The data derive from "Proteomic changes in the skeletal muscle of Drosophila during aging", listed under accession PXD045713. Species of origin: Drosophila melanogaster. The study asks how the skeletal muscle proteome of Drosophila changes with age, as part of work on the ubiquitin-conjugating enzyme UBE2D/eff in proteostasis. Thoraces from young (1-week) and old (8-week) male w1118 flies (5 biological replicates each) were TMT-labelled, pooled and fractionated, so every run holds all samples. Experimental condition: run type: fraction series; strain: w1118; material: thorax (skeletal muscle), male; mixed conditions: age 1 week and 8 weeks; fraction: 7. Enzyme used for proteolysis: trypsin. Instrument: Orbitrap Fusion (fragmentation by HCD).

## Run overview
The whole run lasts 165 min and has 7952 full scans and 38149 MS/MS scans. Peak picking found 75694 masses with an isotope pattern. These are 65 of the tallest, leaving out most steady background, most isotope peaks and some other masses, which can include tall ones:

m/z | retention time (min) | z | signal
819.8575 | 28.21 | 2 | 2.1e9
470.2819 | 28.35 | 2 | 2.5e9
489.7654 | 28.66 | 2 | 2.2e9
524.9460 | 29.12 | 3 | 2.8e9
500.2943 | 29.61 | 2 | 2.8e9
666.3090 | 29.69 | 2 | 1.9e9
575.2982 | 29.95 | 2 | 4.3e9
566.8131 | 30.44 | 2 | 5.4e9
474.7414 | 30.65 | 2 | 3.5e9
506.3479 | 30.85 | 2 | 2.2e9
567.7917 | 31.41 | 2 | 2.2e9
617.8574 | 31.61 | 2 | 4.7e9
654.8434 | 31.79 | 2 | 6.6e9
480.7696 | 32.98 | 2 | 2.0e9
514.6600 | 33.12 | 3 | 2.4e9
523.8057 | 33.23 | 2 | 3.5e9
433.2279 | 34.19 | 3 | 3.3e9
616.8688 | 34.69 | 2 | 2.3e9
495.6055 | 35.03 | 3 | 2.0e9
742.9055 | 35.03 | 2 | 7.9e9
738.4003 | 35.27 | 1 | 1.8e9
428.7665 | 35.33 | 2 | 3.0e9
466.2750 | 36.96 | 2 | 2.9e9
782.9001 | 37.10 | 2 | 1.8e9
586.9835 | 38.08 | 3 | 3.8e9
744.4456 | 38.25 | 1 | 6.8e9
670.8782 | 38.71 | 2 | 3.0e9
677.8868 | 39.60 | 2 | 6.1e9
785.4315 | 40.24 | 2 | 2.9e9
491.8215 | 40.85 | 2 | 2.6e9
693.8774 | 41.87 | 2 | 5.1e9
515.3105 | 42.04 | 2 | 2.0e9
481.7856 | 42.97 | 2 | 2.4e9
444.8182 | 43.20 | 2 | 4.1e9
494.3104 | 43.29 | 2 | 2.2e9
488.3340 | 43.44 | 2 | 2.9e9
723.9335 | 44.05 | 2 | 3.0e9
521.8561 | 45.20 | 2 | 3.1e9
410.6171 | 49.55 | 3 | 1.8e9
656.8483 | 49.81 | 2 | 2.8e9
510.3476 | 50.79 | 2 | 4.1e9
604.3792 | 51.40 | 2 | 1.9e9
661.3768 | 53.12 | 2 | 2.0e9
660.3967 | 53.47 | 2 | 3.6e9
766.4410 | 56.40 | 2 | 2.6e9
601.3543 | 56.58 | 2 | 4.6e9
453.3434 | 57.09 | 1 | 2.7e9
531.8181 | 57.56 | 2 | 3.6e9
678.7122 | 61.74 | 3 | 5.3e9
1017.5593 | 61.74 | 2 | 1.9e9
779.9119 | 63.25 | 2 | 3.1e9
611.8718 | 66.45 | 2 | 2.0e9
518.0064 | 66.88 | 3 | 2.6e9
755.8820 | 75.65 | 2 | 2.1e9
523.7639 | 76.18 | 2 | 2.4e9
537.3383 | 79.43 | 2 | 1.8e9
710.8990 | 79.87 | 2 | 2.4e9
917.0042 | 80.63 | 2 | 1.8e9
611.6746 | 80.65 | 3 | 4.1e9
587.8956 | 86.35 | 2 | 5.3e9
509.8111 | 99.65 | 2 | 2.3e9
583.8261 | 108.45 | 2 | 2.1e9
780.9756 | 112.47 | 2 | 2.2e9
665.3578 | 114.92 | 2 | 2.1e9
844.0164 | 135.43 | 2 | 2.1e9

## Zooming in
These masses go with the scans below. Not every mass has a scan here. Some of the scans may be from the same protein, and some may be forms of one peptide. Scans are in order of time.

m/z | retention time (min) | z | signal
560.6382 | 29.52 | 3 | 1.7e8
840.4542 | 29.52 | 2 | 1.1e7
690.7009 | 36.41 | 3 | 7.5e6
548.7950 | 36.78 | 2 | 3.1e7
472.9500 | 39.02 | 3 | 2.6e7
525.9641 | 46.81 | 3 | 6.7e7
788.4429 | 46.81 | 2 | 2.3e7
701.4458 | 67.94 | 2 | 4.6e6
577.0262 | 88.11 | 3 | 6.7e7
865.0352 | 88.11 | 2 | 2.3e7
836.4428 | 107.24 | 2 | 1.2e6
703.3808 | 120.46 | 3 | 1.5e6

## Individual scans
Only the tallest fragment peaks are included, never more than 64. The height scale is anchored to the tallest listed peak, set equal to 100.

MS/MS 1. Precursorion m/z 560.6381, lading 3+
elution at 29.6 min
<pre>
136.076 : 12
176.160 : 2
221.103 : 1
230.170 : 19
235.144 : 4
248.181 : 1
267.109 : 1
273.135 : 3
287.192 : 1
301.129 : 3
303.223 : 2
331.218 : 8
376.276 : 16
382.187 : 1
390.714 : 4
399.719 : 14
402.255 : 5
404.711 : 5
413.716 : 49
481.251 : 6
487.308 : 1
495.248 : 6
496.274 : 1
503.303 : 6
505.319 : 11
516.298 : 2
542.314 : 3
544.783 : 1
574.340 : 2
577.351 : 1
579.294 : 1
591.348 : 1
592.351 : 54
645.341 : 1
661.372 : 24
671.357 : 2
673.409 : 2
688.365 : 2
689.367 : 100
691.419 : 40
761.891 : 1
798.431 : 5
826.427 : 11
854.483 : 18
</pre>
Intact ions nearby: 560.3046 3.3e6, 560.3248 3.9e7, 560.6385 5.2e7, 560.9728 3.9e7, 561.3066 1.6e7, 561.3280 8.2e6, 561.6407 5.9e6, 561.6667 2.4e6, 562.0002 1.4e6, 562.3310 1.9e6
Candidates, best first: {"(tmt)-TATGEHYVSEK(tmt)": "99%"}
Source protein: IST1 homolog (Ist1, Q9VRY6)
Annotated peaks: {"136.08": "imm Y", "230.17": "tag ion", "267.11": "internal EH", "273.14": "internal HY-CO", "301.13": "internal HY", "303.22": "a1", "331.22": "b1", "376.28": "y1", "402.26": "b2", "404.71": "b6-H2O^2", "413.72": "b6^2", "487.31": "y2-H2O", "495.25": "b7^2", "496.27": "y6^2", "503.30": "b3", "505.32": "y2", "542.31": "b4-H2O", "544.78": "b8^2", "574.34": "y3-H2O", "579.29": "b9-H2O^2", "592.35": "y3", "661.37": "a5", "671.36": "b5-H2O", "673.41": "y4-H2O", "689.37": "b5", "691.42": "y4", "798.43": "a6", "826.43": "b6", "854.48": "y5"}

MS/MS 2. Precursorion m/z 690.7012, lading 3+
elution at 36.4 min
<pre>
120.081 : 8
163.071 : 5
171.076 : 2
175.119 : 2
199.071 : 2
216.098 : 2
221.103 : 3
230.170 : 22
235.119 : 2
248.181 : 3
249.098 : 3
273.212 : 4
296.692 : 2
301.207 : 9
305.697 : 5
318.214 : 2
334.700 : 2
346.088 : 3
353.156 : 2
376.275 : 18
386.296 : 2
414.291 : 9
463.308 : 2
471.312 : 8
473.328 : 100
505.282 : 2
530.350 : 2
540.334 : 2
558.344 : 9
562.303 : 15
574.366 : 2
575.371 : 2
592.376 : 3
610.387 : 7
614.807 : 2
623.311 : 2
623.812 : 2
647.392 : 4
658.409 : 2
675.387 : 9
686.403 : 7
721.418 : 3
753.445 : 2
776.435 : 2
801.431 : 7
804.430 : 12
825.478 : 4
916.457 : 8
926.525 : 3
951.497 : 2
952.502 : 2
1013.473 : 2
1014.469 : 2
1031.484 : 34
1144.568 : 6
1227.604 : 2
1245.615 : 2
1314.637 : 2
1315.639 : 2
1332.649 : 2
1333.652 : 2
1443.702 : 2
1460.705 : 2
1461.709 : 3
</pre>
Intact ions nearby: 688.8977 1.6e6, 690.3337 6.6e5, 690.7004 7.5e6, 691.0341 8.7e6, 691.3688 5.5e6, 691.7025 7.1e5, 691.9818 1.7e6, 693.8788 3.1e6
Candidates, best first: {"(tmt)-ALGSQDDDLTSQHPK(tmt)": "99%"}
Source protein: COP9 signalosome complex subunit 3 (CSN3, Q8SYG2)
Annotated peaks: {"216.10": "internal SQ", "230.17": "tag ion", "235.12": "internal HP", "273.21": "a1", "301.21": "b1", "305.70": "y3^2", "346.09": "internal DDD", "353.16": "internal SQH", "376.28": "y1", "386.30": "a2", "414.29": "b2", "471.31": "b3", "473.33": "y2", "530.35": "a4", "540.33": "b4-H2O", "558.34": "b4", "592.38": "y3-H2O", "610.39": "y3", "658.41": "a5", "686.40": "b5", "721.42": "y4-NH3", "801.43": "b6", "825.48": "y5", "916.46": "b7", "926.53": "y6", "1013.47": "b8-H2O", "1014.47": "b8-H2O isotope", "1031.48": "b8", "1144.57": "b9", "1227.60": "b10-H2O", "1245.62": "b10", "1314.64": "b11-H2O", "1315.64": "b11-H2O isotope", "1332.65": "b11", "1333.65": "b11 isotope", "1460.71": "b12", "1461.71": "b12 isotope"}

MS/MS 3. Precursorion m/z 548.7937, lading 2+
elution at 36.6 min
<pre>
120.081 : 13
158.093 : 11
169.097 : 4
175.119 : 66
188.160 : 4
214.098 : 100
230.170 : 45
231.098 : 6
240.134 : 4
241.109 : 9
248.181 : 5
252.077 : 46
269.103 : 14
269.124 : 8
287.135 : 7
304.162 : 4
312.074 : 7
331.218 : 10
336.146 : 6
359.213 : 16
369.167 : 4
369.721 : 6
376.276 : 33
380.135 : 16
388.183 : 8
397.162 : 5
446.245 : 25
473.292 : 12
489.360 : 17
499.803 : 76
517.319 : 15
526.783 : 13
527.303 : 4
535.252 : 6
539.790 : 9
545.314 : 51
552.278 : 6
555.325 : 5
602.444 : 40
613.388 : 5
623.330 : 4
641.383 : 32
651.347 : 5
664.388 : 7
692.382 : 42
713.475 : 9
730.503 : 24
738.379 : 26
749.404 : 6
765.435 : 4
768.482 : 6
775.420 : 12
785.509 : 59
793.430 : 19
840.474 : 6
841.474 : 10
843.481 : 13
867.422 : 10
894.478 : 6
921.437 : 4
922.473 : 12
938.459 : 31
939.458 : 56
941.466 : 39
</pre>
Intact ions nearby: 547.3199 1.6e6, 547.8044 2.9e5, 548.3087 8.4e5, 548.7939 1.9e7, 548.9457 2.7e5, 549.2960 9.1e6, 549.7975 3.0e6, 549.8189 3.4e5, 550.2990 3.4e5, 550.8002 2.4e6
Candidates, best first: {"(tmt)-ESVFTER": "99%"}
Source protein: GH04846p (RagA-B, Q9VHJ4)
Annotated peaks: {"120.08": "imm F", "158.09": "y1-NH3", "175.12": "y1", "230.17": "tag ion", "287.14": "y2-NH3", "304.16": "y2", "331.22": "a1", "359.21": "b1", "388.18": "y3-NH3", "446.25": "b2", "517.32": "a3", "527.30": "b3-H2O", "535.25": "y4-NH3", "539.79": "parent-H2O^2", "545.31": "b3", "552.28": "y4", "651.35": "y5", "664.39": "a4", "692.38": "b4", "738.38": "y6", "765.44": "a5", "775.42": "b5-H2O", "793.43": "b5", "894.48": "a6", "922.47": "b6"}

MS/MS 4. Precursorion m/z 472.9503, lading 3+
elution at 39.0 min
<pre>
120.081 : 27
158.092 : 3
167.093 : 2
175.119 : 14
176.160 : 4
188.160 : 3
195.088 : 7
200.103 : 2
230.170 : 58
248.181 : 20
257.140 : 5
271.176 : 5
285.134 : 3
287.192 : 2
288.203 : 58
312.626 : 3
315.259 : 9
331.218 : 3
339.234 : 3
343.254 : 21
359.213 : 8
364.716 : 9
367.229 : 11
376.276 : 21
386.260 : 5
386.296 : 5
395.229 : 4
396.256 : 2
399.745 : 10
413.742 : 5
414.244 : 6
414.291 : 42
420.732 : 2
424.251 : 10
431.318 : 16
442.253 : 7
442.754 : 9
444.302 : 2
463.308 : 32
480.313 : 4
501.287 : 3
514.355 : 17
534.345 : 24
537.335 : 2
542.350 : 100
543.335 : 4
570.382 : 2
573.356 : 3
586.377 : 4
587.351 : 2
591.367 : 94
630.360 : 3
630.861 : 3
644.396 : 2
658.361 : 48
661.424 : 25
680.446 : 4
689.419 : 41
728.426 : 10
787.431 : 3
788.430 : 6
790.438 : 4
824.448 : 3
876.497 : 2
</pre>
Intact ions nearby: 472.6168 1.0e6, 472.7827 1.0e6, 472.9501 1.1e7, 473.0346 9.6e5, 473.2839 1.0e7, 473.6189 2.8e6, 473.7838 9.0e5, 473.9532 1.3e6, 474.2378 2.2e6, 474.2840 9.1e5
Candidates, best first: {"(tmt)-LAQFHGASK(tmt)": "99%"}
Source protein: RE21427p (CG32195-RA, C7LAD5)
Annotated peaks: {"120.08": "imm F", "167.09": "internal HG-CO", "195.09": "internal HG", "200.10": "internal AQ", "230.17": "tag ion", "257.14": "internal FH-CO", "285.13": "internal FH", "315.26": "a1", "343.25": "b1", "364.72": "y5^2", "376.28": "y1", "386.30": "a2", "413.74": "b5^2", "414.24": "b5^2 isotope", "414.29": "b2", "442.25": "b6^2", "463.31": "y2", "514.36": "a3", "534.35": "y3", "542.35": "b3", "573.36": "y4-H2O", "591.37": "y4", "661.42": "a4", "689.42": "b4", "728.43": "y5"}

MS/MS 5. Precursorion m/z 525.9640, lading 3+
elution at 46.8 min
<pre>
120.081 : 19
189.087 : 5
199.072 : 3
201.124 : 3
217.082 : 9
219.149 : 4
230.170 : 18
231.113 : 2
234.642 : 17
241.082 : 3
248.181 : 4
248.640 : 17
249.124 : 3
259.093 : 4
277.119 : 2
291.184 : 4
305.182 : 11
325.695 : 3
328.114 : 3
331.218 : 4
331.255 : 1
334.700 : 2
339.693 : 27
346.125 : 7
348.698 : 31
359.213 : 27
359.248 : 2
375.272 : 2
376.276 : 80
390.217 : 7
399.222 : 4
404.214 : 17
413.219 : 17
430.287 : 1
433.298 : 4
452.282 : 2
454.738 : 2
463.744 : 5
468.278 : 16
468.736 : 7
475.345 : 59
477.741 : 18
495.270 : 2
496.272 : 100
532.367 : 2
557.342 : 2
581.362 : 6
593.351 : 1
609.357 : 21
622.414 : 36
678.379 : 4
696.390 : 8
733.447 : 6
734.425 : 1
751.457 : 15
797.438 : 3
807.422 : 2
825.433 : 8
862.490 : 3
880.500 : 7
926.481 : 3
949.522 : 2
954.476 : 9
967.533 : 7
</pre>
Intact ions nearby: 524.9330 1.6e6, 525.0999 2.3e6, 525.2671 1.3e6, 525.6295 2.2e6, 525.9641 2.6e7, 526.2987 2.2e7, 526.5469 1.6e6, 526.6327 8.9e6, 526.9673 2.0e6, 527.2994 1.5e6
Candidates, best first: {"(tmt)-EHLSEEFVK(tmt)": "99%"}
Source protein: Glutathione S transferase E13, isoform A (GstE13, Q7JVI6)
Annotated peaks: {"120.08": "imm F", "189.09": "internal SE-CO", "199.07": "internal SE-H2O", "201.12": "internal LS", "217.08": "internal SE", "230.17": "tag ion", "241.08": "internal EE-H2O", "248.64": "b2^2", "249.12": "internal EF-CO", "259.09": "internal EE", "277.12": "internal EF", "305.18": "b3^2", "328.11": "internal SEE-H2O", "331.22": "a1", "339.69": "b4-H2O^2", "346.13": "internal SEE", "348.70": "b4^2", "359.21": "b1", "359.25": "y1-NH3", "376.28": "y1", "404.21": "b5-H2O^2", "413.22": "b5^2", "468.28": "a2", "468.74": "b6-H2O^2", "475.35": "y2", "477.74": "b6^2", "496.27": "b2", "581.36": "a3", "609.36": "b3", "622.41": "y3", "678.38": "b4-H2O", "696.39": "b4", "733.45": "y4-H2O", "734.43": "y4-NH3", "751.46": "y4", "797.44": "a5", "807.42": "b5-H2O", "825.43": "b5", "862.49": "y5-H2O", "880.50": "y5", "926.48": "a6", "949.52": "y6-H2O", "954.48": "b6", "967.53": "y6"}

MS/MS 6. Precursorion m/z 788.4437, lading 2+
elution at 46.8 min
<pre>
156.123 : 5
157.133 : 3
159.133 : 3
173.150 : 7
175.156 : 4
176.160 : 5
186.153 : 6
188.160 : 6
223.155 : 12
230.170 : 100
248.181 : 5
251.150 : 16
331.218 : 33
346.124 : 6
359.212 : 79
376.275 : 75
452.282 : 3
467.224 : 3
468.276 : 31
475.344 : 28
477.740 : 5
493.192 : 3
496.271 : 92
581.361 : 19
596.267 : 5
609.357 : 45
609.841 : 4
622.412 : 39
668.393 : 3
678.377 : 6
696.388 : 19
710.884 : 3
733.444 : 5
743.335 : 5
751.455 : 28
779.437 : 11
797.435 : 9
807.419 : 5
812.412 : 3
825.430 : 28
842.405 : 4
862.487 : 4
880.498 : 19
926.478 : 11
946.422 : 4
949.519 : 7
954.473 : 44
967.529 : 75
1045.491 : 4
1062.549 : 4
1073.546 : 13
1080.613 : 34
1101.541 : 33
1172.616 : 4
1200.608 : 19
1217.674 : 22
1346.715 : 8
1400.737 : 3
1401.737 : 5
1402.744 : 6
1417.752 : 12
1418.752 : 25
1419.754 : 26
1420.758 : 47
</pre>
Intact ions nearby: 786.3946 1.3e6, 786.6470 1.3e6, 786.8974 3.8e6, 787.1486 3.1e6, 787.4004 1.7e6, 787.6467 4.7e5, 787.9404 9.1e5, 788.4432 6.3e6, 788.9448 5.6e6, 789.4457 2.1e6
Same neutral mass as scan 5, in a different charge state and at about the same time. Shared peaks include that scan's b6, b6^2, y1, y2, y3, y4, y5 and y6.
Candidates, best first: {"(tmt)-EHLSEEFVK(tmt)": "99%"}
Source protein: Glutathione S transferase E13, isoform A (GstE13, Q7JVI6)
Annotated peaks: {"223.16": "internal HL-CO", "230.17": "tag ion", "251.15": "internal HL", "331.22": "a1", "346.12": "internal SEE", "359.21": "b1", "376.28": "y1", "467.22": "internal HLSE", "468.28": "a2", "475.34": "y2", "477.74": "b6^2", "493.19": "internal SEEF", "496.27": "b2", "581.36": "a3", "609.36": "b3", "622.41": "y3", "668.39": "a4", "678.38": "b4-H2O", "696.39": "b4", "733.44": "y4-H2O", "751.46": "y4", "779.44": "parent-H2O^2", "797.44": "a5", "807.42": "b5-H2O", "825.43": "b5", "862.49": "y5-H2O", "880.50": "y5", "926.48": "a6", "949.52": "y6-H2O", "954.47": "b6", "967.53": "y6", "1073.55": "a7", "1080.61": "y7", "1101.54": "b7", "1172.62": "a8", "1200.61": "b8", "1217.67": "y8"}

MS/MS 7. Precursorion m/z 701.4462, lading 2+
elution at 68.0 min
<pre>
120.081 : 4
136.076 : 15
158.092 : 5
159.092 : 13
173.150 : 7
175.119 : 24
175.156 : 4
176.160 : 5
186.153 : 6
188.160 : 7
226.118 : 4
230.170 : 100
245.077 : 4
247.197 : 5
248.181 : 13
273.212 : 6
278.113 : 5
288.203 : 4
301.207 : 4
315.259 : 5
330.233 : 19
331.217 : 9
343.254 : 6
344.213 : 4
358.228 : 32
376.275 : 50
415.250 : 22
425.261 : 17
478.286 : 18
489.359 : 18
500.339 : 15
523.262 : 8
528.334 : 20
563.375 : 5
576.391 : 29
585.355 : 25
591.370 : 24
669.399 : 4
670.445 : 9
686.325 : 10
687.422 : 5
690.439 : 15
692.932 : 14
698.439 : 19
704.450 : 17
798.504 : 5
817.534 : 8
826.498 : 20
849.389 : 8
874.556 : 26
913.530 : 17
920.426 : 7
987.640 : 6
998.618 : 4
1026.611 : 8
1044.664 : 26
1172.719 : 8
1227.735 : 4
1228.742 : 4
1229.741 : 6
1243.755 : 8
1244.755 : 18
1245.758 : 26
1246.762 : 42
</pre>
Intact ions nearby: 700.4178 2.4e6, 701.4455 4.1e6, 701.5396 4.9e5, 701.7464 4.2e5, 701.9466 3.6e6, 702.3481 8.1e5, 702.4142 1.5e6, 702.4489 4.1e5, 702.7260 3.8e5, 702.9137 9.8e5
Candidates, best first: {"(tmt)-QGLGLQSLK(tmt)": "99%"}
Source protein: GEO09626p1 (ND-MLRQ, Q8SYJ2)
Annotated peaks: {"230.17": "tag ion", "330.23": "a1", "344.21": "y4-NH3^2", "358.23": "b1", "376.28": "y1", "415.25": "b2", "489.36": "y2", "500.34": "a3", "528.33": "b3", "576.39": "y3", "585.36": "b4", "670.45": "a5", "687.42": "y4-NH3", "692.93": "parent-NH3^2", "698.44": "b5", "704.45": "y4", "798.50": "a6", "817.53": "y5", "826.50": "b6", "874.56": "y6", "913.53": "b7", "987.64": "y7", "998.62": "a8", "1026.61": "b8", "1044.66": "y8"}

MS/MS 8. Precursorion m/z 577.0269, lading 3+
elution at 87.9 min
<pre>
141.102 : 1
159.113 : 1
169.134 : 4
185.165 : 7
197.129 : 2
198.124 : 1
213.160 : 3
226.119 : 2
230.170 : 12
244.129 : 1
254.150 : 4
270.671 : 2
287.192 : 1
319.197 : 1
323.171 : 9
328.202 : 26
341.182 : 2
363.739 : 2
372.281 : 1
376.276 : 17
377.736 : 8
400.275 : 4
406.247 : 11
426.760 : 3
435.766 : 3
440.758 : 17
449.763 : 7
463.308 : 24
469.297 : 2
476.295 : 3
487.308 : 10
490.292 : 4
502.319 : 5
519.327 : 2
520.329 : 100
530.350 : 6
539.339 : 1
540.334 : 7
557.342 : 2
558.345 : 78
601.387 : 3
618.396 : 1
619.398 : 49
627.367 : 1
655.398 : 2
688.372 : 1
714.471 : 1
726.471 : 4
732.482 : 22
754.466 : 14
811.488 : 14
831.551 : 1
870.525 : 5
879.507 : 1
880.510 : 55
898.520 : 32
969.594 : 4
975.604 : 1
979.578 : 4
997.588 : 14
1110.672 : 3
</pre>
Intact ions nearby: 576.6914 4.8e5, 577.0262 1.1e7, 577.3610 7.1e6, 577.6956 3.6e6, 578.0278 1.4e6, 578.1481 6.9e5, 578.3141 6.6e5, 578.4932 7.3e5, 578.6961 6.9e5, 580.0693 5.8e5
Candidates, best first: {"(tmt)-GLSAPVGSVLVGSK(tmt)": "99%"}
Source protein: LD34157p (Dmel\CG10184, Q9VCK6)
Annotated peaks: {"169.13": "internal PV-CO", "185.17": "internal VL-CO", "197.13": "internal PV", "213.16": "internal VL", "226.12": "internal VGS-H2O", "230.17": "tag ion", "244.13": "internal VGS", "254.15": "internal PVG", "287.19": "b1", "341.18": "internal PVGS", "372.28": "a2", "376.28": "y1", "400.28": "b2", "463.31": "y2", "469.30": "b3-H2O", "487.31": "b3", "502.32": "y3-H2O", "520.33": "y3", "530.35": "a4", "540.33": "b4-H2O", "558.35": "b4", "601.39": "y4-H2O", "619.40": "y4", "655.40": "b5", "714.47": "y5-H2O", "726.47": "a6", "732.48": "y5", "754.47": "b6", "811.49": "b7", "831.55": "y6", "870.53": "a8", "880.51": "b8-H2O", "898.52": "b8", "969.59": "a9", "975.60": "y8", "979.58": "b9-H2O", "997.59": "b9", "1110.67": "b10"}

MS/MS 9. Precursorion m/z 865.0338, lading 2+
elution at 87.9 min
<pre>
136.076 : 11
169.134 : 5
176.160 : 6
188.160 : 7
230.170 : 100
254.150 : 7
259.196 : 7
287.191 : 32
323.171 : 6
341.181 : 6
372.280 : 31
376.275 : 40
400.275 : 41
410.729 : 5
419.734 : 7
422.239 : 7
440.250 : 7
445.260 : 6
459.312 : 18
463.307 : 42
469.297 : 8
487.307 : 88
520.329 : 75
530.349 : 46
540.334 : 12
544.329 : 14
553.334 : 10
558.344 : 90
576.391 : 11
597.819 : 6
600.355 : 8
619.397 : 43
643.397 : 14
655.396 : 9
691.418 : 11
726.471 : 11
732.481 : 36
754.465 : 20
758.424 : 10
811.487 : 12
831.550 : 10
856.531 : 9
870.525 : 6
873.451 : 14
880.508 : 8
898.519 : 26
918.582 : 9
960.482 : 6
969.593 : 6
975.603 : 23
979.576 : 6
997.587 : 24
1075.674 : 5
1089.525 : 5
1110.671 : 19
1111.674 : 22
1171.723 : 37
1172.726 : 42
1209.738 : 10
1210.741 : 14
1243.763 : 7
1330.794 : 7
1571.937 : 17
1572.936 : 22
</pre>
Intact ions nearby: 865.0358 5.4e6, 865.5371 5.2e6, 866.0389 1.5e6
Same neutral mass as scan 8, at another charge and at about the same time. Recurring here: scan 8's b10, y1, y2, y3, y4, y5, y6 and y8.
Candidates, best first: {"(tmt)-GLSAPVGSVLVGSK(tmt)": "99%"}
Source protein: LD34157p (Dmel\CG10184, Q9VCK6)
Annotated peaks: {"230.17": "tag ion", "254.15": "internal PVG", "259.20": "a1", "287.19": "b1", "341.18": "internal PVGS", "372.28": "a2", "376.28": "y1", "400.28": "b2", "440.25": "internal PVGSV", "459.31": "a3", "463.31": "y2", "469.30": "b3-H2O", "487.31": "b3", "520.33": "y3", "530.35": "a4", "540.33": "b4-H2O", "553.33": "internal PVGSVL", "558.34": "b4", "619.40": "y4", "655.40": "b5", "726.47": "a6", "732.48": "y5", "754.47": "b6", "811.49": "b7", "831.55": "y6", "870.53": "a8", "880.51": "b8-H2O", "898.52": "b8", "918.58": "y7", "969.59": "a9", "975.60": "y8", "979.58": "b9-H2O", "997.59": "b9", "1110.67": "b10", "1111.67": "b10 isotope", "1171.72": "y10", "1172.73": "y10 isotope", "1209.74": "b11", "1210.74": "b11 isotope"}

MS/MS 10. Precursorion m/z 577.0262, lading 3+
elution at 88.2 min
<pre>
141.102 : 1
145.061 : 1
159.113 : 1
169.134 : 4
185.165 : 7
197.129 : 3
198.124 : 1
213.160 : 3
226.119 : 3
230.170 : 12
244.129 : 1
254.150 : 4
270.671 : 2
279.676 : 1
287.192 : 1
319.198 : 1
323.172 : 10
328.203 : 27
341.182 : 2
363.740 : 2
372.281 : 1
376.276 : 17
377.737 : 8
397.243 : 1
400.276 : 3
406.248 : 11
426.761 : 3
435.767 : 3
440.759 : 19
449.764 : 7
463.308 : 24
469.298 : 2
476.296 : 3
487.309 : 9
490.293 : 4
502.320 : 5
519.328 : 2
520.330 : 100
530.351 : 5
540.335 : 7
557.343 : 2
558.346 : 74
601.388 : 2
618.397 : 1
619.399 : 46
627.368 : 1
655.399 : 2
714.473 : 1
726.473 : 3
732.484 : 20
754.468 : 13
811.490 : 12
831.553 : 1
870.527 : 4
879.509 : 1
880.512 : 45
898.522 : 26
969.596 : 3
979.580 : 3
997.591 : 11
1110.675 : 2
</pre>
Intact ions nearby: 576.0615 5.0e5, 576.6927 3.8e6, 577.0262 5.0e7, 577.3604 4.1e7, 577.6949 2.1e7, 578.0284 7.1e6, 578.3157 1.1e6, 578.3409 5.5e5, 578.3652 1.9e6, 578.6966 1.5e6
Same precursor as scan 8 and at about the same time. Shared peaks include that scan's b9, b10, y1, y2, y3, y4, y5 and y6.
Candidates, best first: {"(tmt)-GLSAPVGSVLVGSK(tmt)": "99%"}
Source protein: LD34157p (Dmel\CG10184, Q9VCK6)
Annotated peaks: {"145.06": "internal GS", "169.13": "internal PV-CO", "185.17": "internal VL-CO", "197.13": "internal PV", "213.16": "internal VL", "226.12": "internal VGS-H2O", "230.17": "tag ion", "244.13": "internal VGS", "254.15": "internal PVG", "287.19": "b1", "341.18": "internal PVGS", "372.28": "a2", "376.28": "y1", "400.28": "b2", "463.31": "y2", "469.30": "b3-H2O", "487.31": "b3", "502.32": "y3-H2O", "520.33": "y3", "530.35": "a4", "540.34": "b4-H2O", "558.35": "b4", "601.39": "y4-H2O", "619.40": "y4", "655.40": "b5", "714.47": "y5-H2O", "726.47": "a6", "732.48": "y5", "754.47": "b6", "811.49": "b7", "831.55": "y6", "870.53": "a8", "880.51": "b8-H2O", "898.52": "b8", "969.60": "a9", "979.58": "b9-H2O", "997.59": "b9", "1110.68": "b10"}

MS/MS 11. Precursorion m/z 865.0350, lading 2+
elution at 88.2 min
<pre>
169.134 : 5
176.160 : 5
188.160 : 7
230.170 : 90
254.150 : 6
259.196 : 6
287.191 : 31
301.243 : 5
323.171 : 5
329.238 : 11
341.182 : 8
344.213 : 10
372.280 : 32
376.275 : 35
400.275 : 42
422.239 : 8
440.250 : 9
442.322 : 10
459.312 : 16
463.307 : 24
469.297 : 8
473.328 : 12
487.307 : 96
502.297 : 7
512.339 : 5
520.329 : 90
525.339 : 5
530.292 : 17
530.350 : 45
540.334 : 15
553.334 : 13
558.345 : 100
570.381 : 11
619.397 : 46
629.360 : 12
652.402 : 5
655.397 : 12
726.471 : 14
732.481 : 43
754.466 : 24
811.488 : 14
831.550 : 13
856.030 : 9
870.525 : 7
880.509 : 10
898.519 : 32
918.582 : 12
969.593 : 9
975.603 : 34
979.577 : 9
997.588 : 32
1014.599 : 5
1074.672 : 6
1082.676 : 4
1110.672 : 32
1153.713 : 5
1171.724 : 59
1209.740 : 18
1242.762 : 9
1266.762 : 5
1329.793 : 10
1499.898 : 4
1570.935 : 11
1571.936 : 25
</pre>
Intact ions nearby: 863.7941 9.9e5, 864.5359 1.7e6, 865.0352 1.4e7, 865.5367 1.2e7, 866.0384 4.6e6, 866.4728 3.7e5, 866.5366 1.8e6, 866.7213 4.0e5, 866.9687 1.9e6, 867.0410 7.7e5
Same neutral mass as scan 10, in a different charge state and at about the same time. Recurring here: scan 10's b9, b10, y1, y2, y3, y4, y5 and y6.
Candidates, best first: {"(tmt)-GLSAPVGSVLVGSK(tmt)": "99%"}
Source protein: LD34157p (Dmel\CG10184, Q9VCK6)
Annotated peaks: {"230.17": "tag ion", "254.15": "internal PVG", "259.20": "a1", "287.19": "b1", "341.18": "internal PVGS", "372.28": "a2", "376.28": "y1", "400.28": "b2", "440.25": "internal PVGSV", "459.31": "a3", "463.31": "y2", "469.30": "b3-H2O", "487.31": "b3", "520.33": "y3", "530.35": "a4", "540.33": "b4-H2O", "553.33": "internal PVGSVL", "558.35": "b4", "619.40": "y4", "655.40": "b5", "726.47": "a6", "732.48": "y5", "754.47": "b6", "811.49": "b7", "831.55": "y6", "856.03": "parent-H2O^2", "870.53": "a8", "880.51": "b8-H2O", "898.52": "b8", "918.58": "y7", "969.59": "a9", "975.60": "y8", "979.58": "b9-H2O", "997.59": "b9", "1074.67": "y9", "1082.68": "a10", "1110.67": "b10", "1153.71": "y10-H2O", "1171.72": "y10", "1209.74": "b11", "1242.76": "y11", "1266.76": "b12", "1329.79": "y12"}

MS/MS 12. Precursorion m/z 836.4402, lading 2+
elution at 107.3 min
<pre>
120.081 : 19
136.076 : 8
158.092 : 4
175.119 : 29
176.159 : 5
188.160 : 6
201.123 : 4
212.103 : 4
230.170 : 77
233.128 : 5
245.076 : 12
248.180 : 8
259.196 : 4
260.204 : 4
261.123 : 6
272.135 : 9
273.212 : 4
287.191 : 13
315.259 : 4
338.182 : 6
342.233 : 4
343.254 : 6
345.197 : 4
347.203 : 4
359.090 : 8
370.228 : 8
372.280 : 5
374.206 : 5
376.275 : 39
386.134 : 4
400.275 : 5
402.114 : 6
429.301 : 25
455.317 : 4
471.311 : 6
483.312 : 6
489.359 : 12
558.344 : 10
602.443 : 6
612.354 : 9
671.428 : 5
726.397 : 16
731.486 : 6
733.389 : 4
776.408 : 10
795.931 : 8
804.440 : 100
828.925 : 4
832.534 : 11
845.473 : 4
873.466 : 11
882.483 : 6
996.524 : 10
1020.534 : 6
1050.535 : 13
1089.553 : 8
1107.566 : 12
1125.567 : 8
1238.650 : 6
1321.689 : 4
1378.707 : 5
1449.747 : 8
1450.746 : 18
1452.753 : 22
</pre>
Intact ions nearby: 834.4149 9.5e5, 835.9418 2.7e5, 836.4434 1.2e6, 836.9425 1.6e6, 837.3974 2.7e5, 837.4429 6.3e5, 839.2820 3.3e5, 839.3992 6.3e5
Candidates, best first: {"(tmt)-GM(ox)IENFFSIVNR": "99%"}
Source protein: Trehalase (Treh, Q9W2M2)
Annotated peaks: {"120.08": "imm F", "158.09": "y1-NH3", "175.12": "y1", "230.17": "tag ion", "259.20": "a1", "272.14": "y2-NH3", "287.19": "b1", "370.23": "b2-CH4SO", "483.31": "b3-CH4SO", "612.35": "b4-CH4SO", "726.40": "b5-CH4SO", "804.44": "parent-CH4SO^2", "873.47": "b6-CH4SO", "882.48": "y7", "996.52": "y8", "1020.53": "b7-CH4SO", "1107.57": "y9-H2O", "1125.57": "y9", "1238.65": "y10", "1321.69": "y11-CH4SO"}

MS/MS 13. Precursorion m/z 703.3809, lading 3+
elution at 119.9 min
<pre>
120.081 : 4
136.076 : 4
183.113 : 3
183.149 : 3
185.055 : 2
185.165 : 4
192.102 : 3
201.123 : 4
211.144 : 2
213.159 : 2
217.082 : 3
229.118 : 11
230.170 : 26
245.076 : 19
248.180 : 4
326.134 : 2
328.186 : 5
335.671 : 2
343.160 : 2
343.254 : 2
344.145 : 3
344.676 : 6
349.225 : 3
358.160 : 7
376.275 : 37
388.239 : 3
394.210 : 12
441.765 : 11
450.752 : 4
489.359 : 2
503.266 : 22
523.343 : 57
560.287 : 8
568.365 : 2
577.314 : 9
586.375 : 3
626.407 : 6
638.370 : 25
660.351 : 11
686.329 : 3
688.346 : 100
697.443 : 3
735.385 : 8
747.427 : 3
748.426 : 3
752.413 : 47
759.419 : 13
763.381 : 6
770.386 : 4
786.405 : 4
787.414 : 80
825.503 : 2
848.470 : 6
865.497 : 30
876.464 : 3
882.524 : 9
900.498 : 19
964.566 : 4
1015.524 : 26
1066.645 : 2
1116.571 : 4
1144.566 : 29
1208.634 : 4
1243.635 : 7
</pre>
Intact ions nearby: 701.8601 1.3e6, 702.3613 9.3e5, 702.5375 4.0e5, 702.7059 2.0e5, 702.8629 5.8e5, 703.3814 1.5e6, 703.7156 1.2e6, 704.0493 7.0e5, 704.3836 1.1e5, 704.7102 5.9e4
Candidates, best first: {"(tmt)-GTDGQVIDEVINDFK(tmt)": "99%"}
Source protein: Isocitrate dehydrogenase [NADP] (Idh, B7Z0E0)
Annotated peaks: {"120.08": "imm F", "185.17": "internal VI-CO", "201.12": "internal ID-CO", "213.16": "internal VI", "217.08": "internal TD", "229.12": "internal ID", "230.17": "tag ion", "245.08": "internal DE", "326.13": "internal DEV-H2O", "328.19": "internal VID", "343.16": "internal IND", "344.15": "internal DEV", "358.16": "internal IDE", "376.28": "y1", "388.24": "b2", "503.27": "b3", "523.34": "y2", "560.29": "b4", "638.37": "y3", "660.35": "a5", "688.35": "b5", "735.39": "y4-NH3", "752.41": "y4", "759.42": "a6", "770.39": "b6-NH3", "787.41": "b6", "848.47": "y5-NH3", "865.50": "y5", "900.50": "b7", "964.57": "y6", "1015.52": "b8", "1116.57": "a9", "1144.57": "b9", "1208.63": "y8", "1243.64": "b10"}

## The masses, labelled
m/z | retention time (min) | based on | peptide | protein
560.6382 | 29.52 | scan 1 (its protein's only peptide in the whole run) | (tmt)-TATGEHYVSEK(tmt) | Ist1 (rests on one peptide)
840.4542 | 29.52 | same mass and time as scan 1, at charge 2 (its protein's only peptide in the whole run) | (tmt)-TATGEHYVSEK(tmt) | Ist1 (rests on one peptide)
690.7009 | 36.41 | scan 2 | (tmt)-ALGSQDDDLTSQHPK(tmt) | CSN3
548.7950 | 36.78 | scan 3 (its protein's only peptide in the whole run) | (tmt)-ESVFTER | RagA-B (rests on one peptide)
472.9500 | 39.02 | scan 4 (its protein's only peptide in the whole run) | (tmt)-LAQFHGASK(tmt) | RE21427p (C7LAD5) (rests on one peptide)
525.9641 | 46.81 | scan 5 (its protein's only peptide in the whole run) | (tmt)-EHLSEEFVK(tmt) | GstE13 (rests on one peptide)
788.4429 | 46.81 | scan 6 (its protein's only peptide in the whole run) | (tmt)-EHLSEEFVK(tmt) | GstE13 (rests on one peptide)
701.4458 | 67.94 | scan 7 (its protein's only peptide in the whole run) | (tmt)-QGLGLQSLK(tmt) | ND-MLRQ (rests on one peptide)
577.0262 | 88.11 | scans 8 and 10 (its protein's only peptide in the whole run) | (tmt)-GLSAPVGSVLVGSK(tmt) | LD34157p (Q9VCK6) (rests on one peptide)
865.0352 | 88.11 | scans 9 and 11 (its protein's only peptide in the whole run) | (tmt)-GLSAPVGSVLVGSK(tmt) | LD34157p (Q9VCK6) (rests on one peptide)
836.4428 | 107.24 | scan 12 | (tmt)-GM(ox)IENFFSIVNR | Treh
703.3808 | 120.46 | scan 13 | (tmt)-GTDGQVIDEVINDFK(tmt) | Idh